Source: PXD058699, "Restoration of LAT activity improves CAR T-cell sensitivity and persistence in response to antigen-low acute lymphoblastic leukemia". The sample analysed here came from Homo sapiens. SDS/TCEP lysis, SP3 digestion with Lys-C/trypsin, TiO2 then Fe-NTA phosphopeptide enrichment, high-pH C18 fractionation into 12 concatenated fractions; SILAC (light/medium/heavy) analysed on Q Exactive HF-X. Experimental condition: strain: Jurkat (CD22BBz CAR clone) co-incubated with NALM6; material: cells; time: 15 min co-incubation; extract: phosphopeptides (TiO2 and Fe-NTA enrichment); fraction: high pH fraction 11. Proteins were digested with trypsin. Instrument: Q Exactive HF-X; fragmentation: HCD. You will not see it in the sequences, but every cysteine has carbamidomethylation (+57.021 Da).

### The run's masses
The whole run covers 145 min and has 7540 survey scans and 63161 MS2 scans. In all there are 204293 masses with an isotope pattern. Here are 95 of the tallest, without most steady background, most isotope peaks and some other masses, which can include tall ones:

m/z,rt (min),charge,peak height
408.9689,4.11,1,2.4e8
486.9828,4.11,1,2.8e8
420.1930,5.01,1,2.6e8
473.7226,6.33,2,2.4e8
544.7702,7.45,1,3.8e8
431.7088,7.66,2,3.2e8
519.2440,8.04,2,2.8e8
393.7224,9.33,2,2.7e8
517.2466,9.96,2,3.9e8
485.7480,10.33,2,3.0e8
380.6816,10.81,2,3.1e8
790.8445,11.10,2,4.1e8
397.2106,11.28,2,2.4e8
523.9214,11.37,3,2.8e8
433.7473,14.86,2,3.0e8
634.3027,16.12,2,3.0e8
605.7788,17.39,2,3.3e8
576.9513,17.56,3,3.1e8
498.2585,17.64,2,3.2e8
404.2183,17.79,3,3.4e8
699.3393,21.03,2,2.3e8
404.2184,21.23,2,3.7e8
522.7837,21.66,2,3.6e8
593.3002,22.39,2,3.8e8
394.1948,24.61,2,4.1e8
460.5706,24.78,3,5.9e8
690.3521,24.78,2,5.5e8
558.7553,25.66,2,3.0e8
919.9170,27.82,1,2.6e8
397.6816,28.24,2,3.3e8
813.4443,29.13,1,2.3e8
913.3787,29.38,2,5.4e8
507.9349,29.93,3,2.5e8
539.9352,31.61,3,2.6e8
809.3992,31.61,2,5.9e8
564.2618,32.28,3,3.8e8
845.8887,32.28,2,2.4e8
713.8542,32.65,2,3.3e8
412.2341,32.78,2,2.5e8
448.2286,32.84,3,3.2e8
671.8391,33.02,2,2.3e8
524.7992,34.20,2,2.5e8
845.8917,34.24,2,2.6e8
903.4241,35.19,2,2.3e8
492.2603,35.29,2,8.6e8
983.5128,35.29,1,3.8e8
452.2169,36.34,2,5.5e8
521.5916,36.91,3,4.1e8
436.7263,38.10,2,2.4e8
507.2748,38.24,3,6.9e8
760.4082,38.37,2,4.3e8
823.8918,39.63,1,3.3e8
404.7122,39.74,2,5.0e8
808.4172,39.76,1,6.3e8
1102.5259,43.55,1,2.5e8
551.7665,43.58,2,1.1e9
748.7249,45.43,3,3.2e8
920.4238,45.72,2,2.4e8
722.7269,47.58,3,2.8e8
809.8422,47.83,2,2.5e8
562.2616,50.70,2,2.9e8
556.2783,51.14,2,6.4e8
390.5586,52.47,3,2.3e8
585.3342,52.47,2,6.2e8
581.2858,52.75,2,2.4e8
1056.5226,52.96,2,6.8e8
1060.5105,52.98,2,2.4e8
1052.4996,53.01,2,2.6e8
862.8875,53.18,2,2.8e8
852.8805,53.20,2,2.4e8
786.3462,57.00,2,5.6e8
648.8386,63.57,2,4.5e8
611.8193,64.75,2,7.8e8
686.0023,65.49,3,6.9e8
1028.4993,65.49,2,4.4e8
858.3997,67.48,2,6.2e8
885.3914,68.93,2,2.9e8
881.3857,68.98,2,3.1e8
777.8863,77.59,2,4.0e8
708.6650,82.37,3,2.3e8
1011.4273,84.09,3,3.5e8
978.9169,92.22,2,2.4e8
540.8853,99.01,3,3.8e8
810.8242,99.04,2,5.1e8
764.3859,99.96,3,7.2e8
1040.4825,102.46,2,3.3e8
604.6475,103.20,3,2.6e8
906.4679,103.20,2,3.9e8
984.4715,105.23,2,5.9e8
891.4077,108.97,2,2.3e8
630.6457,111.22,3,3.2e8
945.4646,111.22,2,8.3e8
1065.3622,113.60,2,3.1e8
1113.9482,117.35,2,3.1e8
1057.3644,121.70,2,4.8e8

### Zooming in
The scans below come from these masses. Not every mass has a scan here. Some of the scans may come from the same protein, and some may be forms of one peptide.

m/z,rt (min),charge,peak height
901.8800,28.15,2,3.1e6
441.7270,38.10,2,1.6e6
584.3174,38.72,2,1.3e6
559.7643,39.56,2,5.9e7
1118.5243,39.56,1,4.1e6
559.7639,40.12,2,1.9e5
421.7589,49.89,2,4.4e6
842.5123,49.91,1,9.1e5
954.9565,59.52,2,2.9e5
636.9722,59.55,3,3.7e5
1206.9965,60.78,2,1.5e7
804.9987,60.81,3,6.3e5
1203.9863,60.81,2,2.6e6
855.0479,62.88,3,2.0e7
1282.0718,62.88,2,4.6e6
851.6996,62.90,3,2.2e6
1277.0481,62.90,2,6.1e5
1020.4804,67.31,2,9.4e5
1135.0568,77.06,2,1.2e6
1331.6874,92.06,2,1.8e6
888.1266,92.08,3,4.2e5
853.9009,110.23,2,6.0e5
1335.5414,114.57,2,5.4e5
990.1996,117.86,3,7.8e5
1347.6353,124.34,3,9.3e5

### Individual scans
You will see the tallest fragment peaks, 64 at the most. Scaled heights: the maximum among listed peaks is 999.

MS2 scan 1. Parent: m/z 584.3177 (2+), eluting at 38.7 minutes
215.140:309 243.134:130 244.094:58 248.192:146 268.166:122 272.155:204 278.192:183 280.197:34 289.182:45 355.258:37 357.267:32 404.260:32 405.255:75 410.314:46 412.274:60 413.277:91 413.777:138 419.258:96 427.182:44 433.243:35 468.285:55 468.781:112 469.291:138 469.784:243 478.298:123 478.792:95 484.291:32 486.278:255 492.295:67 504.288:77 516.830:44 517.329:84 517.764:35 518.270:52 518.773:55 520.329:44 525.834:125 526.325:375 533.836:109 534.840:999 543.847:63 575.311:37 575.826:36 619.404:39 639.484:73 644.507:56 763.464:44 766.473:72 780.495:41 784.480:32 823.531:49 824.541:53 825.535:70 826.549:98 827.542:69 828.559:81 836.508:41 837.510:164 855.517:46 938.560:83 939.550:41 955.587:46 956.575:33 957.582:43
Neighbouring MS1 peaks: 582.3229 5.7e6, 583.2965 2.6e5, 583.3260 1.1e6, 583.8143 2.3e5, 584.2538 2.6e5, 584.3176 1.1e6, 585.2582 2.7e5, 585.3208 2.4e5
Peak annotations:
* 215.140 = b2 +LT
* 433.243 = b4 +AF
* 763.464 = b7 +K[Label:2H(4)]PT
* 784.480 = y7-H3PO4
* 855.517 = y8-H3PO4
* 956.575 = y9-H3PO4
* 478.792 = y9-H3PO4 2+
* 518.773 = y9-H2O 2+
* 268.166 = b3-H2O
* 575.311 = p-H2O 2+
Likeliest peptide: LTAFK[Label:2H(4)]PTSS[Phospho]K[Label:2H(4)]
How sure: 0.45
Other candidates: LTAFK[Label:2H(4)]PTS[Phospho]SK[Label:2H(4)], 0.20
From: Eukaryotic translation initiation factor 2-alpha kinase 3 (EIF2AK3, Q9NZJ5), if the peptide is right

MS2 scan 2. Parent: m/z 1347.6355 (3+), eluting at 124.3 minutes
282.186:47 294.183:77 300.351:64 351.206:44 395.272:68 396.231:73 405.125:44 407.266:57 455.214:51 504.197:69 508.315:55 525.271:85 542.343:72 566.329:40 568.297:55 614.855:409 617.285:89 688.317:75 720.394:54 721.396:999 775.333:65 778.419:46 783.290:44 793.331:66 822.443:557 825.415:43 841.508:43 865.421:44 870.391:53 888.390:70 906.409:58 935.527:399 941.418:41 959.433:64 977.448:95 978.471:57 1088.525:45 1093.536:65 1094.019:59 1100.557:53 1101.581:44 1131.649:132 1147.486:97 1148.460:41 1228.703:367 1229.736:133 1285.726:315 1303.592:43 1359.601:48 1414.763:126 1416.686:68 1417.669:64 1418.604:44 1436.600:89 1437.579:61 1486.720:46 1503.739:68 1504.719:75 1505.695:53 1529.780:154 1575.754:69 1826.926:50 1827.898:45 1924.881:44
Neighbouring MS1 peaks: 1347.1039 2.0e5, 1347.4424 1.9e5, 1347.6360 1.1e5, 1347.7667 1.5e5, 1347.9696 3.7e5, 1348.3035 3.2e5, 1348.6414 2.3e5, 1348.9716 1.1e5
Peak annotations:
* 282.186 = y2 +TR[Label:13C(6)]
* 396.231 = y3 +N
* 525.271 = y4 +E
* 721.396 = y6 +PV
* 822.443 = y7 +T
* 935.527 = y8 +L
* 1131.649 = y10 +PV
* 566.329 = y10 2+
* 1228.703 = y11 +P
* 614.855 = y11 2+
* 1285.726 = y12 +G
* 1414.763 = y13 +E
* 1529.780 = y14 +D
* 793.331 = b7
* 906.409 = b8 +L
* 977.448 = b9 +A
* 1436.600 = b13
* 1826.926 = y17-H3PO4
* 888.390 = b8-H2O
* 959.433 = b9-H2O
* 1418.604 = b13-H2O
* 294.183 = internal-PPV
* 351.206 = internal-GPPV
* 405.125 = internal-PCM[Oxidation]
* 407.266 = internal-PPVL
* 455.214 = internal-PDLE
* 504.197 = internal-PCM[Oxidation]V
* 508.315 = internal-PPVLT
* 568.297 = internal-PDLEL
* 688.317 = internal-PCM[Oxidation]VLA
Likeliest peptide: STTPCM[Oxidation]VLASEQDPDLELIS[Phospho]DLDEGPPVLTPVENTR[Label:13C(6)]
How sure: 0.85
From: Zinc fingers and homeoboxes protein 1 (ZHX1, Q9UKY1)

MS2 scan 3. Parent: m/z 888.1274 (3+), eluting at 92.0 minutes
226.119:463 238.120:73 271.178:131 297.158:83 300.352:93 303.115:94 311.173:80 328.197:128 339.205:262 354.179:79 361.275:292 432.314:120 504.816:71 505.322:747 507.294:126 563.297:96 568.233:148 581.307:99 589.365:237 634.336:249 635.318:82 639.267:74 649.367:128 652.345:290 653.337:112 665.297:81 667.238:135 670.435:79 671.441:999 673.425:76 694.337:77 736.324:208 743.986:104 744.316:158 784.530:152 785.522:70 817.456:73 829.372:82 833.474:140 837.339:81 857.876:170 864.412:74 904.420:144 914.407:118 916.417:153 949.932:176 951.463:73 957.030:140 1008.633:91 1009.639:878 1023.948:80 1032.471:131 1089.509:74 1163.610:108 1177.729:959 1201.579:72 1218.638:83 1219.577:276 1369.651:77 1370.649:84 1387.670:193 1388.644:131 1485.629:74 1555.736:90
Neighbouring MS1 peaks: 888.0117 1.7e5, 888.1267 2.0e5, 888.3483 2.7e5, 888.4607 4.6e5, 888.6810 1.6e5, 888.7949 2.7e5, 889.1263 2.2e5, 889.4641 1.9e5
Peak annotations:
* 361.275 = y3 +PLK[Label:2H(4)]
* 432.314 = y4 +A
* 671.441 = y7 +PAA
* 784.530 = y8 +I
* 1009.639 = y10 +PQ
* 505.322 = y10 2+
* 1177.729 = y12 +PA
* 589.365 = y12 2+
* 581.307 = b7
* 652.345 = b8 +A
* 951.463 = b11 +PDS
* 1485.629 = b16
* 957.030 = y20-H3PO4 2+
* 563.297 = b7-H2O
* 634.336 = b8-H2O
* 635.318 = b8-NH3
* 1219.577 = b14-H3PO4
* 1387.670 = b16-H3PO4
* 226.119 = internal-PQ
* 297.158 = internal-PQA
* 311.173 = internal-PAAA
* 339.205 = internal-PQI
* 354.179 = internal-GPQA
* 507.294 = internal-PAPQI
Likeliest peptide: GAGLGPQAPDSQAS[Phospho]PAPAPQIPAAAPLK[Label:2H(4)]
How sure: 0.85
From: BRD4-interacting chromatin-remodeling complex-associated protein (BICRA, Q9NZM4)

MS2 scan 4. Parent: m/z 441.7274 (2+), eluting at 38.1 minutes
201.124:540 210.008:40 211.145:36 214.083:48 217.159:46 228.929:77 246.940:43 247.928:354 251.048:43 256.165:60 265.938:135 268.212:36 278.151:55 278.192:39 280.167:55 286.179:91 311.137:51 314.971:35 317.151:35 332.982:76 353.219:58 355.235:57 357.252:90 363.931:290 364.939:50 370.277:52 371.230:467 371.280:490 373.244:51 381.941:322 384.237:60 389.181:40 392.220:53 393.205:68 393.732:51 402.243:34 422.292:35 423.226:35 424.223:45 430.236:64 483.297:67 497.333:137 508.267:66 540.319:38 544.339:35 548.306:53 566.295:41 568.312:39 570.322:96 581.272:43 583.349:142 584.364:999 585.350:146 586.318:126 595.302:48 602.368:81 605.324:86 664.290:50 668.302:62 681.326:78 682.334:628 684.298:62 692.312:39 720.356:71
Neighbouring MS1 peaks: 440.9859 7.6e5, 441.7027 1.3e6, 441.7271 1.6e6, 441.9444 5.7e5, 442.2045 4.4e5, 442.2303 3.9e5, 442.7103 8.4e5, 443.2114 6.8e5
Peak annotations: none
Likeliest peptide: no peptide assigned

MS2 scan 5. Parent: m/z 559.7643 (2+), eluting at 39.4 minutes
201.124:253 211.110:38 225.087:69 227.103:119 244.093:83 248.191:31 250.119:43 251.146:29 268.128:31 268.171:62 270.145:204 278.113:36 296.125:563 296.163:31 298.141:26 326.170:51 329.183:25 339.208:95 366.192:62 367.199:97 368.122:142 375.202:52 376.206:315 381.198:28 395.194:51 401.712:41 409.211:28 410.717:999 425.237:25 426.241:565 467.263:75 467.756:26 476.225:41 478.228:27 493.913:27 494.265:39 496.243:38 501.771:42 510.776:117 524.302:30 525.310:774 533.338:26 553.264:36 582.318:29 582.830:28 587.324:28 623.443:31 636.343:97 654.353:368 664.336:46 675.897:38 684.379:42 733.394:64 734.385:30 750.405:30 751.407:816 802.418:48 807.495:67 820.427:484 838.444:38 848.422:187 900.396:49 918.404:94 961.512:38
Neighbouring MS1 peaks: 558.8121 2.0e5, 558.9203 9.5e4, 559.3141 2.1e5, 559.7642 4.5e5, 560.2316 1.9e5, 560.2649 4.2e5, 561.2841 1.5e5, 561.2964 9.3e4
Peak annotations:
* 268.171 = y2 +SR[Label:13C(6)]
* 339.208 = y3 +A
* 426.241 = y4 +S
* 525.310 = y5 +V
* 654.353 = y6 +E
* 751.407 = y7 +P
* 376.206 = y7 2+
* 918.404 = y8 +S[Phospho]
* 201.124 = b2 +SI
* 368.122 = b3 +S[Phospho]
* 251.146 = y2-NH3
* 409.211 = y4-NH3
* 636.343 = y6-H2O
* 733.394 = y7-H2O
* 734.385 = y7-NH3
* 820.427 = y8-H3PO4
* 900.396 = y8-H2O
* 410.717 = y8-H3PO4 2+
* 467.263 = y9-H3PO4 2+
* 270.145 = b3-H3PO4
* 367.199 = b4-H3PO4
* 496.243 = b5-H3PO4
* 510.776 = p-H3PO4 2+
* 227.103 = internal-PE
* 326.170 = internal-PEV
Likeliest peptide: SIS[Phospho]PEVSASR[Label:13C(6)]
How sure: 0.99
From: Little elongation complex subunit 1 (ICE1, Q9Y2F5)

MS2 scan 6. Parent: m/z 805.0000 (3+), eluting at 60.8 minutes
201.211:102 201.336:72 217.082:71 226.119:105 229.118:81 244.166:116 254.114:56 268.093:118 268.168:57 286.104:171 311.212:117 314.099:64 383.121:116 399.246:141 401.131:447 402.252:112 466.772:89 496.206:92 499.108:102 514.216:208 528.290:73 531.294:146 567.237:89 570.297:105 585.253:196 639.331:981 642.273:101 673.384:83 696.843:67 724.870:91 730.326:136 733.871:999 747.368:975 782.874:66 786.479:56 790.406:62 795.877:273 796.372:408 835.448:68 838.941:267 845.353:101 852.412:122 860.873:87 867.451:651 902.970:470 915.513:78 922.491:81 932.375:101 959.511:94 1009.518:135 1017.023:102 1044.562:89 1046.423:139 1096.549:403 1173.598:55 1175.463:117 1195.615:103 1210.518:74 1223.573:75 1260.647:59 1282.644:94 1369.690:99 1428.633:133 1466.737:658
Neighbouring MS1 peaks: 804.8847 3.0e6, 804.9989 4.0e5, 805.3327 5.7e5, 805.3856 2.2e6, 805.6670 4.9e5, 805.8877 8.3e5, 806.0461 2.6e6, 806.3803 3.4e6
Peak annotations:
* 268.168 = y2 +SR[Label:13C(6)]
* 570.297 = y5 +STN
* 730.326 = y6 +C
* 845.353 = y7 +D
* 932.375 = y8 +S
* 1046.423 = y9 +N
* 1175.463 = y10 +E
* 229.118 = b2 +LD
Likeliest peptide: LDFNS[Phospho]PGGSSPVENSDCSTNSR[Label:13C(6)]
How sure: 0.55
Other candidates: LDFNSPGGSS[Phospho]PVENSDCSTNSR[Label:13C(6)], 0.25; LDFNSPGGS[Phospho]SPVENSDCSTNSR[Label:13C(6)], 0.05
From: Little elongation complex subunit 1 (ICE1, Q9Y2F5)

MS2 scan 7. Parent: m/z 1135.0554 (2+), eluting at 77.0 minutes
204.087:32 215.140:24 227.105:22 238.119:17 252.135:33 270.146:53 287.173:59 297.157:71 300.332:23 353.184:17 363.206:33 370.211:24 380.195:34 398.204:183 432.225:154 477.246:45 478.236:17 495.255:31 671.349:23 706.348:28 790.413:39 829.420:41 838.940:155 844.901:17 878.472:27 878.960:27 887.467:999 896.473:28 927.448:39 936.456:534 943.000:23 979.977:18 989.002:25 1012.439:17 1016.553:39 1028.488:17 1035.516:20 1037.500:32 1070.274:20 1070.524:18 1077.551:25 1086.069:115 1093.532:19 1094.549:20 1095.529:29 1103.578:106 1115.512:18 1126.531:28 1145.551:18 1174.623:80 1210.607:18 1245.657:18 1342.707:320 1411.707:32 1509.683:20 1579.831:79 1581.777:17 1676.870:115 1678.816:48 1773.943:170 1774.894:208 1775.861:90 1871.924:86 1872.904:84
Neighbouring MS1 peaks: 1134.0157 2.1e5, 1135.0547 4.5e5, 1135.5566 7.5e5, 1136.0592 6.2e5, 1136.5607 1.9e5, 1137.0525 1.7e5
Peak annotations:
* 1016.553 = y10
* 1103.578 = y11 +S
* 1174.623 = y12 +A
* 1245.657 = y13 +A
* 1342.707 = y14 +P
* 1509.683 = y15 +S[Phospho]
* 1871.924 = y19
* 936.456 = y19 2+
* 270.146 = b3 +TPA
* 398.204 = b4 +Q
* 495.255 = b5 +P
* 1411.707 = y15-H3PO4
* 1579.831 = y17-H3PO4
* 790.413 = y17-H3PO4 2+
* 1676.870 = y18-H3PO4
* 838.940 = y18-H3PO4 2+
* 1773.943 = y19-H3PO4
* 887.467 = y19-H3PO4 2+
* 927.448 = y19-H2O 2+
* 252.135 = b3-H2O
* 380.195 = b4-H2O
* 477.246 = b5-H2O
* 478.236 = b5-NH3
* 671.349 = b7-H2O
* 829.420 = b9-H3PO4
* 370.211 = a4
* 1086.069 = p-H3PO4 2+
* 1126.531 = p-NH3 2+
* 297.157 = internal-PAQ
* 363.206 = internal-PPPA
Likeliest peptide: TPAQPPPAS[Phospho]PAASSSSSFAAVVR[Label:13C(6)]
How sure: 0.90
From: BEN domain-containing protein 4 (BEND4, Q6ZU67)

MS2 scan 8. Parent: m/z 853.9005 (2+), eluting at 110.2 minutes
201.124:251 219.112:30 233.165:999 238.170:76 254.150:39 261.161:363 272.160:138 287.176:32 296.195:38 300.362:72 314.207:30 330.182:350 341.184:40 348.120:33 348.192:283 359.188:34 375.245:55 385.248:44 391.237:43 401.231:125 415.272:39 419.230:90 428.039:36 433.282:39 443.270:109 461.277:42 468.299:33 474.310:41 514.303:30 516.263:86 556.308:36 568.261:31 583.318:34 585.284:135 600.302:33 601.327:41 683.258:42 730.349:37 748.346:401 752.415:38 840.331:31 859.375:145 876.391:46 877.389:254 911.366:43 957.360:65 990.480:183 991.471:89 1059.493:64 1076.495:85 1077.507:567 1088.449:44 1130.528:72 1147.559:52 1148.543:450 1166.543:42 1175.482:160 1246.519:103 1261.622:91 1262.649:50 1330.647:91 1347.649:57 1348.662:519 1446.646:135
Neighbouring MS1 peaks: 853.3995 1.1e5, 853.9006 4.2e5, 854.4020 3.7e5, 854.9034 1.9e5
Peak annotations:
* 238.170 = y2 +SK[Label:2H(4)]
* 401.231 = y3 +Y
* 516.263 = y4 +D
* 683.258 = y5 +S[Phospho]
* 1088.449 = y8 +LEY
* 1175.482 = y9 +S
* 1246.519 = y10 +A
* 1446.646 = y12 +SL
* 261.161 = b2 +FI
* 348.192 = b3 +S
* 461.277 = b4 +L
* 585.284 = y5-H3PO4
* 748.346 = y6-H3PO4
* 877.389 = y7-H3PO4
* 957.360 = y7-H2O
* 990.480 = y8-H3PO4
* 1077.507 = y9-H3PO4
* 1148.543 = y10-H3PO4
* 1261.622 = y11-H3PO4
* 1348.662 = y12-H3PO4
* 330.182 = b3-H2O
* 443.270 = b4-H2O
* 514.303 = b5-H2O
* 233.165 = a2
* 433.282 = a4
* 201.124 = internal-IS
* 254.150 = internal-SLA-H2O
* 272.160 = internal-SLA
* 296.195 = internal-ISL-H2O
* 314.207 = internal-ISL
* 385.248 = internal-ISLA
Likeliest peptide: FISLASLEYS[Phospho]DYSK[Label:2H(4)]
How sure: 0.99
From: Translation initiation factor eIF2B subunit alpha (EIF2B1, Q14232)

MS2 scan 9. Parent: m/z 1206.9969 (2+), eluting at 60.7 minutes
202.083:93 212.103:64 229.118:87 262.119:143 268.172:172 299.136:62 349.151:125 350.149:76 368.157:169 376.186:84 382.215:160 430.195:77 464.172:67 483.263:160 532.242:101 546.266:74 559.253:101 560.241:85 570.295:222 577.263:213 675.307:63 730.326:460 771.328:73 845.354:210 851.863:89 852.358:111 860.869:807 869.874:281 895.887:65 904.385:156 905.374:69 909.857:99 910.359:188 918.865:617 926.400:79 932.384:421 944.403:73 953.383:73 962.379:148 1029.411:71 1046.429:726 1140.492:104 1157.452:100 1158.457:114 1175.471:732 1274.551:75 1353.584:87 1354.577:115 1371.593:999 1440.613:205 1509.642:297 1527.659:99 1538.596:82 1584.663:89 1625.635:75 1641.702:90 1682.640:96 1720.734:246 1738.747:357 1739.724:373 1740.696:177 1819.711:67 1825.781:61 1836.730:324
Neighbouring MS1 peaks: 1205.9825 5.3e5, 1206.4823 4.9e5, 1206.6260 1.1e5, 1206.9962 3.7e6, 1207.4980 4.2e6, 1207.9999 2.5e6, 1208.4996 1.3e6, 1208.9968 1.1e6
Peak annotations:
* 268.172 = y2 +SR[Label:13C(6)]
* 382.215 = y3 +N
* 483.263 = y4 +T
* 570.295 = y5 +S
* 730.326 = y6 +C
* 845.354 = y7 +D
* 932.384 = y8 +S
* 1046.429 = y9 +N
* 1175.471 = y10 +E
* 1274.551 = y11 +V
* 1371.593 = y12 +P
* 1538.596 = y13 +S[Phospho]
* 1625.635 = y14 +S
* 1682.640 = y15 +G
* 1836.730 = y17 +PG
* 918.865 = y17 2+
* 962.379 = y18 2+ +S
* 229.118 = b2 +LD
* 376.186 = b3 +F
* 577.263 = b5 +NS
* 1029.411 = y9-NH3
* 1157.452 = y10-H2O
* 1353.584 = y12-H2O
* 1354.577 = y12-NH3
* 1440.613 = y13-H3PO4
* 1527.659 = y14-H3PO4
* 1584.663 = y15-H3PO4
* 1641.702 = y16-H3PO4
* 1738.747 = y17-H3PO4
* 869.874 = y17-H3PO4 2+
* 909.857 = y17-H2O 2+
* 910.359 = y17-NH3 2+
* 1825.781 = y18-H3PO4
* 953.383 = y18-H2O 2+
* 559.253 = b5-H2O
* 560.241 = b5-NH3
* 771.328 = b8-NH3
* 202.083 = internal-NS
* 212.103 = internal-PGG
* 262.119 = internal-FN
* 299.136 = internal-NSP
* 349.151 = internal-FNS
* 430.195 = internal-VENS
* 1158.457 = y10-H2O isotope
Likeliest peptide: LDFNSPGGSS[Phospho]PVENSDCSTNSR[Label:13C(6)]
How sure: 0.99
From: Little elongation complex subunit 1 (ICE1, Q9Y2F5)

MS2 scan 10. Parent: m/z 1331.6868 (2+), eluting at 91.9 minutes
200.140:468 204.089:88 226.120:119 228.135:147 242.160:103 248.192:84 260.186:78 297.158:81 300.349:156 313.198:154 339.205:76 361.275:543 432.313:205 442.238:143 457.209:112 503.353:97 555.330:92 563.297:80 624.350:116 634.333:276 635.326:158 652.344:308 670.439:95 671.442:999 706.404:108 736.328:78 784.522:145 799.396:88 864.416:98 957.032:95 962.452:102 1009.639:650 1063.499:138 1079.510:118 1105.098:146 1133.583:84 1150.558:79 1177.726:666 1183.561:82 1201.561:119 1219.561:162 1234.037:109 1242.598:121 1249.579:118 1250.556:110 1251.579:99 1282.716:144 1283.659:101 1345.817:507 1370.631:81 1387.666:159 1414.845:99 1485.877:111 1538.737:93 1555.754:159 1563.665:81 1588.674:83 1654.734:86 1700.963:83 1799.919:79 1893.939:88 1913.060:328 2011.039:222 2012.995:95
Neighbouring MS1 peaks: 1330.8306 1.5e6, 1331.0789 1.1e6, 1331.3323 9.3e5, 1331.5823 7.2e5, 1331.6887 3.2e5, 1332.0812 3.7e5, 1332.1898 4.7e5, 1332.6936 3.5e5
The same neutral mass as scan 3, at another charge and at about the same time. The peaks in common include that scan's b8, y3, y4, y7, y8, y10 and y12.
Peak annotations:
* 361.275 = y3 +PLK[Label:2H(4)]
* 432.313 = y4 +A
* 503.353 = y5 +A
* 671.442 = y7 +PA
* 784.522 = y8 +I
* 1009.639 = y10 +PQ
* 1177.726 = y12 +PA
* 1345.817 = y14 +PA
* 2011.039 = y20
* 652.344 = b8
* 864.416 = b10 +PD
* 1079.510 = b12 +SQ
* 1150.558 = b13 +A
* 1414.845 = y15-H3PO4
* 1485.877 = y16-H3PO4
* 1700.963 = y18-H3PO4
* 1913.060 = y20-H3PO4
* 957.032 = y20-H3PO4 2+
* 1105.098 = y23-H3PO4 2+
* 563.297 = b7-H2O
* 634.333 = b8-H2O
* 635.326 = b8-NH3
* 1219.561 = b14-H3PO4
* 1387.666 = b16-H3PO4
* 1555.754 = b18-H3PO4
* 1893.939 = b21-H3PO4
* 624.350 = a8
* 1282.716 = p-H3PO4 2+
* 226.120 = internal-PQ
* 228.135 = internal-GLG
* 297.158 = internal-PQA
* 339.205 = internal-PQI
Likeliest peptide: GAGLGPQAPDSQAS[Phospho]PAPAPQIPAAAPLK[Label:2H(4)]
How sure: 0.90
From: BRD4-interacting chromatin-remodeling complex-associated protein (BICRA, Q9NZM4)

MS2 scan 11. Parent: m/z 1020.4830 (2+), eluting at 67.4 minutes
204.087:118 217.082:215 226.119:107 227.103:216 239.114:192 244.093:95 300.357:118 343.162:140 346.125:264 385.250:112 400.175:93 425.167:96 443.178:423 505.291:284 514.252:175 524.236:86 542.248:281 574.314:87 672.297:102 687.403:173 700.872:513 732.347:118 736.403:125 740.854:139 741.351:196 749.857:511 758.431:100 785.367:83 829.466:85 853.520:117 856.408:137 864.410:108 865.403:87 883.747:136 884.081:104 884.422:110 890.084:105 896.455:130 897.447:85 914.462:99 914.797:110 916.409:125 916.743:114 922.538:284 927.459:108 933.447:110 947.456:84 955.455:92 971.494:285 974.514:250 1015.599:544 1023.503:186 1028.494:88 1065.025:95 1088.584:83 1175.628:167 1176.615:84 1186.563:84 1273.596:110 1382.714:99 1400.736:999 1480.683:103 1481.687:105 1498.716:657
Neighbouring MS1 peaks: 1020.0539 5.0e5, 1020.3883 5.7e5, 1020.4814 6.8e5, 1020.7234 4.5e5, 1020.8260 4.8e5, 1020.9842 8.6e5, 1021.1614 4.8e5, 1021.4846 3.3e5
Peak annotations:
* 505.291 = y4
* 672.297 = y5 +S[Phospho]
* 785.367 = y6 +L
* 856.408 = y7 +A
* 927.459 = y8 +A
* 1028.494 = y9 +T
* 1186.563 = y11 +SA
* 1273.596 = y12 +S
* 1498.716 = y15 +PGA
* 749.857 = y15 2+
* 217.082 = b2 +TD
* 346.125 = b3 +E
* 443.178 = b4 +P
* 542.248 = b5 +V
* 574.314 = y5-H3PO4
* 687.403 = y6-H3PO4
* 758.431 = y7-H3PO4
* 829.466 = y8-H3PO4
* 1088.584 = y11-H3PO4
* 1175.628 = y12-H3PO4
* 1400.736 = y15-H3PO4
* 1480.683 = y15-H2O
* 1481.687 = y15-NH3
* 700.872 = y15-H3PO4 2+
* 740.854 = y15-H2O 2+
* 741.351 = y15-NH3 2+
* 425.167 = b4-H2O
* 524.236 = b5-H2O
* 514.252 = a5
* 971.494 = p-H3PO4 2+
* 226.119 = internal-PQ
* 227.103 = internal-EP
Likeliest peptide: TDEPVPGASSATAALS[Phospho]PQEK[Label:2H(4)]
How sure: 0.99
From: Tensin-1 (TNS1, Q9HBL0)

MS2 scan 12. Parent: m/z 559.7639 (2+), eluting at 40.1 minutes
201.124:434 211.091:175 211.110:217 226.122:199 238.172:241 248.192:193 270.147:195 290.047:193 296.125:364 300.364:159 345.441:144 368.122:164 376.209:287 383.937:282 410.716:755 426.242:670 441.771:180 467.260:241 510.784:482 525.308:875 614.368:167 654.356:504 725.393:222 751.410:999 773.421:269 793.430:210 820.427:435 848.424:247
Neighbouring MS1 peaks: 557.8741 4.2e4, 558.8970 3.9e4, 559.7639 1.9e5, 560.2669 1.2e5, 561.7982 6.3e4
The same precursor as scan 5. Recurring here: scan 5's b2, b3, y4, y5, y6, y7 and y7 2+.
Peak annotations:
* 426.242 = y4
* 525.308 = y5 +V
* 654.356 = y6 +E
* 751.410 = y7 +P
* 376.209 = y7 2+
* 201.124 = b2 +SI
* 368.122 = b3 +S[Phospho]
* 820.427 = y8-H3PO4
* 410.716 = y8-H3PO4 2+
* 467.260 = y9-H3PO4 2+
* 270.147 = b3-H3PO4
* 510.784 = p-H3PO4 2+
Likeliest peptide: SIS[Phospho]PEVSASR[Label:13C(6)]
How sure: 0.99
From: Little elongation complex subunit 1 (ICE1, Q9Y2F5)

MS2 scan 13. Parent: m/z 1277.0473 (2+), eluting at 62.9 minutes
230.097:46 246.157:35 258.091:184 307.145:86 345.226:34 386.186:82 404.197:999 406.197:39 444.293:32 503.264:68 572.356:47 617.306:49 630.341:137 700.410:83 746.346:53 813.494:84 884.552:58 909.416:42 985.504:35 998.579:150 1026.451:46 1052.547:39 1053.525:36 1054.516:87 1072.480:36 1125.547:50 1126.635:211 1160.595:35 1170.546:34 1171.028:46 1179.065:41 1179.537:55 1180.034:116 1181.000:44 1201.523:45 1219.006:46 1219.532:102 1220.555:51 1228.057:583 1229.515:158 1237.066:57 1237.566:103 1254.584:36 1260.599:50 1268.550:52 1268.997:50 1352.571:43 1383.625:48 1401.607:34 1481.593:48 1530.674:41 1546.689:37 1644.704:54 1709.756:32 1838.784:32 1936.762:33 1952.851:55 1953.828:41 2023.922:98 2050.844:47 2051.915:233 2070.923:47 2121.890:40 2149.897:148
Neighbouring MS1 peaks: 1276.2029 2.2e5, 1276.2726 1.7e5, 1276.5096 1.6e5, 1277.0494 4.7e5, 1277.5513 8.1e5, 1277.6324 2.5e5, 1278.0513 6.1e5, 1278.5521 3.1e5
Peak annotations:
* 307.145 = y2 +CK
* 404.197 = y3 +P
* 503.264 = y4 +V
* 617.306 = y5 +N
* 746.346 = y6 +E
* 909.416 = y7 +Y
* 1072.480 = y8 +Y
* 1201.523 = y9 +E
* 1401.607 = y11 +AE
* 630.341 = b5
* 985.504 = b9
* 1352.571 = b12 +S[Phospho]AE
* 1481.593 = b13 +E
* 1644.704 = b14 +Y
* 1936.762 = b16 +YE
* 2050.844 = b17 +N
* 2149.897 = b18 +V
* 386.186 = y3-H2O
* 1219.006 = y20-NH3 2+
* 1054.516 = b10-H3PO4
* 1125.547 = b11-H3PO4
* 1254.584 = b12-H3PO4
* 1383.625 = b13-H3PO4
* 1546.689 = b14-H3PO4
* 1709.756 = b15-H3PO4
* 1838.784 = b16-H3PO4
* 1952.851 = b17-H3PO4
* 2051.915 = b18-H3PO4
* 1026.451 = b18-H3PO4 2+
* 2121.890 = a18
* 1228.057 = p-H3PO4 2+
* 1268.550 = p-NH3 2+
* 230.097 = internal-PC-CO
* 258.091 = internal-PC
Likeliest peptide: VLCTRPSGNS[Phospho]AEEYYENVPCK
How sure: 0.85
Other candidates: VLCTRPS[Phospho]GNSAEEYYENVPCK, 0.15
From: Germinal center-associated signaling and motility protein (GCSAM, Q8N6F7)

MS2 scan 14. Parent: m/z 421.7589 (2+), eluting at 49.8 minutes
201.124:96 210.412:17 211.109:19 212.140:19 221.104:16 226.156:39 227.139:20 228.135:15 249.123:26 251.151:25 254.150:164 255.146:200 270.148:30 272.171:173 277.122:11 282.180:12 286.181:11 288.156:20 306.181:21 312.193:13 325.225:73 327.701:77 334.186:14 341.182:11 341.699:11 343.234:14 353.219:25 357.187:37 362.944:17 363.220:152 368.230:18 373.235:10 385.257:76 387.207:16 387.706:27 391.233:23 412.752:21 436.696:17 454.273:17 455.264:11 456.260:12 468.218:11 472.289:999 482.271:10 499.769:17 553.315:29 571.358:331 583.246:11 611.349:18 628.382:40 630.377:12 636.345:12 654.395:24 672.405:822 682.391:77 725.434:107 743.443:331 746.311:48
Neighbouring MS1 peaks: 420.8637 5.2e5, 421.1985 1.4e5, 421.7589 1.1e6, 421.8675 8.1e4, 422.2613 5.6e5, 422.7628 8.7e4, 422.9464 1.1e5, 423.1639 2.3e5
Peak annotations:
* 272.171 = y2 +PR
* 385.257 = y3 +L
* 472.289 = y4 +S
* 571.358 = y5 +V
* 286.181 = y5 2+
* 672.405 = y6 +T
* 743.443 = y7 +A
* 255.146 = y2-NH3
* 368.230 = y3-NH3
* 454.273 = y4-H2O
* 455.264 = y4-NH3
* 228.135 = y4-NH3 2+
* 654.395 = y6-H2O
* 327.701 = y6-H2O 2+
* 725.434 = y7-H2O
* 363.220 = y7-H2O 2+
* 254.150 = b3-H2O
* 353.219 = b4-H2O
* 412.752 = p-H2O 2+
* 201.124 = internal-TV
* 288.156 = internal-TVS
Likeliest peptide: VATVSLPR
How sure: 0.98
From: Trypsin (P00761, Sus scrofa), a common contaminant

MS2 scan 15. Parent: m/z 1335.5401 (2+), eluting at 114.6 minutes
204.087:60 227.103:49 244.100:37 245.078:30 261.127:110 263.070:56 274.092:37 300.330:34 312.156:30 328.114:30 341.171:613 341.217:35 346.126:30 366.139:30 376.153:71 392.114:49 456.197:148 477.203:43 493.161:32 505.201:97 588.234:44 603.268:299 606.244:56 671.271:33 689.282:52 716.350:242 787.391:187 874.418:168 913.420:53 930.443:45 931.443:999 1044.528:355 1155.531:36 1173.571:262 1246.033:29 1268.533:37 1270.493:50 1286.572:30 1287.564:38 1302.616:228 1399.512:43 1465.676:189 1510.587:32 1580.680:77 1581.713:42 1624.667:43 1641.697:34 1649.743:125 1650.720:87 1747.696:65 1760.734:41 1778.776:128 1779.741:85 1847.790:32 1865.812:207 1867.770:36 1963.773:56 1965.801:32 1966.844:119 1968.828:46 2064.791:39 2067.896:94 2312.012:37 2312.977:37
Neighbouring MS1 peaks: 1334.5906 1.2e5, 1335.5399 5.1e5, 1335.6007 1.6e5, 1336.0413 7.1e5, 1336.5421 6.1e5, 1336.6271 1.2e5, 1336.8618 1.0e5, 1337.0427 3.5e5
Peak annotations:
* 341.171 = y2 +CR[Label:13C(6)]
* 456.197 = y3 +D
* 603.268 = y4 +F
* 716.350 = y5 +L
* 787.391 = y6 +A
* 874.418 = y7 +S
* 931.443 = y8 +G
* 1044.528 = y9 +I
* 1173.571 = y10 +E
* 1302.616 = y11 +E
* 1465.676 = y12 +Y
* 1747.696 = y14 +S[Phospho]D
* 1963.773 = y16 +SE
* 261.127 = b2 +LM[Oxidation]
* 376.153 = b3 +D
* 505.201 = b4 +E
* 606.244 = b5 +T
* 913.420 = y8-H2O
* 1649.743 = y14-H3PO4
* 1778.776 = y15-H3PO4
* 1865.812 = y16-H3PO4
* 1966.844 = y17-H3PO4
* 2067.896 = y18-H3PO4
* 312.156 = b3-CH4SO
* 588.234 = b5-H2O
* 689.282 = b6-H2O
* 1270.493 = b11-H3PO4
* 1399.512 = b12-H3PO4
* 477.203 = a4
* 245.078 = internal-DE
* 263.070 = internal-M[Oxidation]D
* 328.114 = internal-DET-H2O
* 346.126 = internal-DET
* 392.114 = internal-M[Oxidation]DE
* 493.161 = internal-M[Oxidation]DET
Likeliest peptide: LM[Oxidation]DETTSES[Phospho]DYEEIGSALFDCR[Label:13C(6)]
How sure: 0.99
From: PHD finger protein 11 (PHF11, Q9UIL8)

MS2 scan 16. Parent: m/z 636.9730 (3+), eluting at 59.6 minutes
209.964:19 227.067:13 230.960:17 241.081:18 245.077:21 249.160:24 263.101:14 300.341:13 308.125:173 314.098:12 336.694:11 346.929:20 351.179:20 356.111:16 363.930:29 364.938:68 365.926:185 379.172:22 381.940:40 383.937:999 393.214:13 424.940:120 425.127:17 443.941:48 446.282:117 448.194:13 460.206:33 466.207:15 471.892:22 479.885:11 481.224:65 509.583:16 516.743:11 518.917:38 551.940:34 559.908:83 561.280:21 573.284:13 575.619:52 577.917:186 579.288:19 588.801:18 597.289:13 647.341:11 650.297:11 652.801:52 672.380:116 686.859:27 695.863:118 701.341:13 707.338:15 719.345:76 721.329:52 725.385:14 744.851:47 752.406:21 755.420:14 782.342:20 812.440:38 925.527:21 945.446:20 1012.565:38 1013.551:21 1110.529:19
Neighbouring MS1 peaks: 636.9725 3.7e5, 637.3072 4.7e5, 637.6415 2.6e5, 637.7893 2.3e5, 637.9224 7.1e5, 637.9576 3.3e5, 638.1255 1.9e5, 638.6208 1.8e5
Peak annotations:
* 446.282 = y4
* 672.380 = y6 +PE
* 336.694 = y6 2+
* 1110.529 = y10
* 744.851 = y14 2+
* 308.125 = b3 +SGY
* 755.420 = y7-H3PO4
* 812.440 = y8-H3PO4
* 925.527 = y9-H3PO4
* 647.341 = y13-H3PO4 2+
* 695.863 = y14-H3PO4 2+
* 752.406 = y15-H3PO4 2+
* 379.172 = internal-PSGH
* 466.207 = internal-PSGHS
* 579.288 = internal-PSGHSL
Likeliest peptide: SGYIPSGHSLGT[Phospho]PEPAPR[Label:13C(6)]
How sure: 0.95
From: Tensin-1 (TNS1, Q9HBL0)

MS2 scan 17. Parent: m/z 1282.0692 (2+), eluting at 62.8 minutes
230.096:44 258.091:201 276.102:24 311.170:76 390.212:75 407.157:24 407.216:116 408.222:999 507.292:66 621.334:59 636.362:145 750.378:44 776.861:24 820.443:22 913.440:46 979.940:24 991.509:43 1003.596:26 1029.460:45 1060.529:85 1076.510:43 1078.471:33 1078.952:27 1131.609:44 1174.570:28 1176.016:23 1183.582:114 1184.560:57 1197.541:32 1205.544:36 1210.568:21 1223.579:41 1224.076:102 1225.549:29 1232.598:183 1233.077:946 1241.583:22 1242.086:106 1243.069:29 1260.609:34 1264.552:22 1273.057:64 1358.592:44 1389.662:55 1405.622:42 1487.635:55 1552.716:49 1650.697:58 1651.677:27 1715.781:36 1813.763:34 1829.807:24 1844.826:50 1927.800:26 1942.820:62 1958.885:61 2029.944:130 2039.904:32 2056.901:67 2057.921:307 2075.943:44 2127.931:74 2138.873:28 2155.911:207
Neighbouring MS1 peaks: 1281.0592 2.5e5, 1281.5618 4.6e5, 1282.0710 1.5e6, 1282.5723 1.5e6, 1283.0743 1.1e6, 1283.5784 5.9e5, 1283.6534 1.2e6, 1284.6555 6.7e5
Peak annotations:
* 311.170 = y2 +CK[Label:2H(4)]
* 408.222 = y3 +P
* 507.292 = y4 +V
* 621.334 = y5 +N
* 750.378 = y6 +E
* 913.440 = y7 +Y
* 1076.510 = y8 +Y
* 1205.544 = y9 +E
* 1405.622 = y11 +AE
* 1927.800 = y16
* 636.362 = b5
* 820.443 = b7 +PS
* 991.509 = b9 +GN
* 1358.592 = b12 +S[Phospho]AE
* 1487.635 = b13 +E
* 1650.697 = b14 +Y
* 1813.763 = b15 +Y
* 1942.820 = b16 +E
* 2155.911 = b18 +NV
* 1078.471 = b18 2+
* 390.212 = y3-H2O
* 1829.807 = y16-H3PO4
* 1060.529 = b10-H3PO4
* 1260.609 = b12-H3PO4
* 1389.662 = b13-H3PO4
* 1552.716 = b14-H3PO4
* 776.861 = b14-H3PO4 2+
* 1715.781 = b15-H3PO4
* 1844.826 = b16-H3PO4
* 1958.885 = b17-H3PO4
* 979.940 = b17-H3PO4 2+
* 2057.921 = b18-H3PO4
* 2138.873 = b18-NH3
* 2127.931 = a18
* 1233.077 = p-H3PO4 2+
* 1273.057 = p-H2O 2+
* 230.096 = internal-PC-CO
* 258.091 = internal-PC
* 407.157 = internal-YEN
Likeliest peptide: VLCTR[Label:13C(6)]PSGNS[Phospho]AEEYYENVPCK[Label:2H(4)]
How sure: 0.98
From: Germinal center-associated signaling and motility protein (GCSAM, Q8N6F7)

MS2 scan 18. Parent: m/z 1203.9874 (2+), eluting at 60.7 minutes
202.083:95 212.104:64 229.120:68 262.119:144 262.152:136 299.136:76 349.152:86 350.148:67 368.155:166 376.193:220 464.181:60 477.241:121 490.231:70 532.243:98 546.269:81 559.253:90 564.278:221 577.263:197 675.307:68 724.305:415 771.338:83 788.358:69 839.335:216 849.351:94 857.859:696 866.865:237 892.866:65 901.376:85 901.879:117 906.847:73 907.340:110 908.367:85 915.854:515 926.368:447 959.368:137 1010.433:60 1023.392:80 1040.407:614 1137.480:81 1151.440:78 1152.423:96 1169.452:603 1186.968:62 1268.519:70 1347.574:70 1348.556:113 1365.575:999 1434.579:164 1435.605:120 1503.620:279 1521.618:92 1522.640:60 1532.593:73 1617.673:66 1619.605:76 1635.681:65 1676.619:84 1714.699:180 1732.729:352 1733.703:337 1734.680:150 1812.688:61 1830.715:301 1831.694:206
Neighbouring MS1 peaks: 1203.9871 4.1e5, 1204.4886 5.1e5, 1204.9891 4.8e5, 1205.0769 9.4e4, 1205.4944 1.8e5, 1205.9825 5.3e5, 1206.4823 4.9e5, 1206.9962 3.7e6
Against scan 9, this peptide measures about 6.02 Da lighter. Shared peaks include that scan's b2, b3 and b5. Moved by the same mass: that scan's y2 to 262.152, y4 to 477.241, y5 to 564.278, y6 to 724.305, y7 to 839.335.
Peak annotations:
* 262.152 = y2 +SR
* 477.241 = y4 +TN
* 564.278 = y5 +S
* 724.305 = y6 +C
* 839.335 = y7 +D
* 926.368 = y8 +S
* 1040.407 = y9 +N
* 1169.452 = y10 +E
* 1268.519 = y11 +V
* 1365.575 = y12 +P
* 1532.593 = y13 +S[Phospho]
* 1619.605 = y14 +S
* 1676.619 = y15 +G
* 1830.715 = y17 +PG
* 915.854 = y17 2+
* 959.368 = y18 2+ +S
* 229.120 = b2 +LD
* 376.193 = b3 +F
* 490.231 = b4 +N
* 577.263 = b5 +S
* 788.358 = b8 +PGG
* 546.269 = y5-H2O
* 908.367 = y8-H2O
* 1023.392 = y9-NH3
* 1151.440 = y10-H2O
* 1152.423 = y10-NH3
* 1347.574 = y12-H2O
* 1348.556 = y12-NH3
* 1434.579 = y13-H3PO4
* 1521.618 = y14-H3PO4
* 1635.681 = y16-H3PO4
* 1732.729 = y17-H3PO4
* 1812.688 = y17-H2O
* 866.865 = y17-H3PO4 2+
* 906.847 = y17-H2O 2+
* 907.340 = y17-NH3 2+
* 559.253 = b5-H2O
* 771.338 = b8-NH3
* 202.083 = internal-NS
* 212.104 = internal-PGG
* 262.119 = internal-FN
* 299.136 = internal-NSP
* 349.152 = internal-FNS
* 464.181 = internal-DFNS
Likeliest peptide: LDFNSPGGSS[Phospho]PVENSDCSTNSR
How sure: 0.98
From: Little elongation complex subunit 1 (ICE1, Q9Y2F5)

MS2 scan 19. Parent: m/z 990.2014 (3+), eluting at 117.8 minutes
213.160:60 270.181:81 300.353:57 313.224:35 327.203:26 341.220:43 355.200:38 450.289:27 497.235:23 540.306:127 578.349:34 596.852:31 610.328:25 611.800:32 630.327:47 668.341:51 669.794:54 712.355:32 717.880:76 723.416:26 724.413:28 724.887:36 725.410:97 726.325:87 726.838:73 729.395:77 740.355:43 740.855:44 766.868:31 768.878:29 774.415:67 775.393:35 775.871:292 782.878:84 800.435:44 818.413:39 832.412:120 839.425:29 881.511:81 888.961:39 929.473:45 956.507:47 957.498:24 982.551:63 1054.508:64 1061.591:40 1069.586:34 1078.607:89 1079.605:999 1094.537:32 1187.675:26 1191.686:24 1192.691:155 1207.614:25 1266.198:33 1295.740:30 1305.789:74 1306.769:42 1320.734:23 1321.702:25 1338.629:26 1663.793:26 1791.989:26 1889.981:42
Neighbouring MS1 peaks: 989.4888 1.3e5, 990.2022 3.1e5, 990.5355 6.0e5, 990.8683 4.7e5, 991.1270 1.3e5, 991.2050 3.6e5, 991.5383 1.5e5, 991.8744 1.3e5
Peak annotations:
* 450.289 = y4
* 578.349 = y5 +Q
* 725.410 = y6 +F
* 881.511 = y8 +GV
* 982.551 = y9 +T
* 1079.605 = y10 +P
* 540.306 = y10 2+
* 1192.691 = y11 +L
* 596.852 = y11 2+
* 1305.789 = y12 +L
* 1187.675 = y22 2+
* 213.160 = b2 +VL
* 270.181 = b3 +G
* 341.220 = b4 +A
* 1054.508 = b10
* 611.800 = b12 2+ +PA
* 740.355 = b14 2+ +QE
* 775.871 = b15 2+ +A
* 1663.793 = b16 +L
* 832.412 = b16 2+
* 888.961 = b17 2+ +L
* 1889.981 = b18 +L
* 1061.591 = y10-H2O
* 766.868 = b15-H2O 2+
* 1791.989 = b18-H3PO4
* 313.224 = a4
* 355.200 = internal-PTGV
* 497.235 = internal-PAQEA
* 630.327 = internal-PTGVFQ
* 740.855 = b14 2+ isotope
Likeliest peptide: VLGASS[Phospho]PEAR[Label:13C(6)]PAQEALLLPTGVFQVAEK[Label:2H(4)]
How sure: 0.80
Other candidates: VLGAS[Phospho]SPEAR[Label:13C(6)]PAQEALLLPTGVFQVAEK[Label:2H(4)], 0.20
From: PHD finger protein 11 (PHF11, Q9UIL8)

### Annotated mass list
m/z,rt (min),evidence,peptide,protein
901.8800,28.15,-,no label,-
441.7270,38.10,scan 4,no label,-
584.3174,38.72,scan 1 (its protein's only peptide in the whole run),LTAFK[Label:2H(4)]PTSS[Phospho]K[Label:2H(4)] (only a guess),"EIF2AK3, if the peptide is right (rests on one peptide)"
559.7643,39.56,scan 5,SIS[Phospho]PEVSASR[Label:13C(6)],ICE1
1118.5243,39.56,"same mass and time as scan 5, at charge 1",SIS[Phospho]PEVSASR[Label:13C(6)],ICE1
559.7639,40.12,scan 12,SIS[Phospho]PEVSASR[Label:13C(6)],ICE1
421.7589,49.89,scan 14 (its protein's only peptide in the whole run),VATVSLPR,"Trypsin (P00761) of Sus scrofa, a contaminant (rests on one peptide)"
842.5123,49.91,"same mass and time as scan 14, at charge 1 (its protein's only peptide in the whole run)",VATVSLPR,"Trypsin (P00761) of Sus scrofa, a contaminant (rests on one peptide)"
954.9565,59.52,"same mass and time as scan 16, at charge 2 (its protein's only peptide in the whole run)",SGYIPSGHSLGT[Phospho]PEPAPR[Label:13C(6)],TNS1 (rests on one peptide)
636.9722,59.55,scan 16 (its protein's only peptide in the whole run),SGYIPSGHSLGT[Phospho]PEPAPR[Label:13C(6)],TNS1 (rests on one peptide)
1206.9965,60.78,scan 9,LDFNSPGGSS[Phospho]PVENSDCSTNSR[Label:13C(6)],ICE1
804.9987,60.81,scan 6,LDFNS[Phospho]PGGSSPVENSDCSTNSR[Label:13C(6)] (site uncertain),ICE1
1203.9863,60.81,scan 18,LDFNSPGGSS[Phospho]PVENSDCSTNSR,ICE1
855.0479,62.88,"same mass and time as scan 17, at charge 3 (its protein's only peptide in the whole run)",VLCTR[Label:13C(6)]PSGNS[Phospho]AEEYYENVPCK[Label:2H(4)],GCSAM (rests on one peptide)
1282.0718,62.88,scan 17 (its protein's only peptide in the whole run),VLCTR[Label:13C(6)]PSGNS[Phospho]AEEYYENVPCK[Label:2H(4)],GCSAM (rests on one peptide)
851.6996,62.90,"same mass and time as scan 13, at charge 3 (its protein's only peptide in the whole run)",VLCTRPSGNS[Phospho]AEEYYENVPCK (site uncertain),GCSAM (rests on one peptide)
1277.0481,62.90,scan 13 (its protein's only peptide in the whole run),VLCTRPSGNS[Phospho]AEEYYENVPCK (site uncertain),GCSAM (rests on one peptide)
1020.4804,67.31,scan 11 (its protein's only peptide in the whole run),TDEPVPGASSATAALS[Phospho]PQEK[Label:2H(4)],TNS1 (rests on one peptide)
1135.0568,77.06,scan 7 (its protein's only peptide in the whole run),TPAQPPPAS[Phospho]PAASSSSSFAAVVR[Label:13C(6)],BEND4 (rests on one peptide)
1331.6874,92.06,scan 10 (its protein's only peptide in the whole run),GAGLGPQAPDSQAS[Phospho]PAPAPQIPAAAPLK[Label:2H(4)],BICRA (rests on one peptide)
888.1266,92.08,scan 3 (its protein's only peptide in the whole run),GAGLGPQAPDSQAS[Phospho]PAPAPQIPAAAPLK[Label:2H(4)],BICRA (rests on one peptide)
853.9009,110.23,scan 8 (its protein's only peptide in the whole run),FISLASLEYS[Phospho]DYSK[Label:2H(4)],EIF2B1 (rests on one peptide)
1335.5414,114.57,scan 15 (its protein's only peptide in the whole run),LM[Oxidation]DETTSES[Phospho]DYEEIGSALFDCR[Label:13C(6)],PHF11 (rests on one peptide)
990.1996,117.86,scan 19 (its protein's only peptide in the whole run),VLGASS[Phospho]PEAR[Label:13C(6)]PAQEALLLPTGVFQVAEK[Label:2H(4)] (site uncertain),PHF11 (rests on one peptide)
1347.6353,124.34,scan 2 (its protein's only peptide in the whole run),STTPCM[Oxidation]VLASEQDPDLELIS[Phospho]DLDEGPPVLTPVENTR[Label:13C(6)],ZHX1 (rests on one peptide)

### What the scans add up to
- Scans 5, 6, 9, 12 and 18: 2 peptides of Little elongation complex subunit 1 (ICE1, Q9Y2F5). These scans cover residues 923-932 and 935-956 of its 2266 residues.
- Scans 11 and 16: 2 peptides of Tensin-1 (TNS1, Q9HBL0). These scans cover residues 543-562 and 889-906 of its 1839 residues.
- Scans 15 and 19: 2 peptides of PHD finger protein 11 (PHF11, Q9UIL8). These scans cover residues 12-39 and 248-269 of its 331 residues.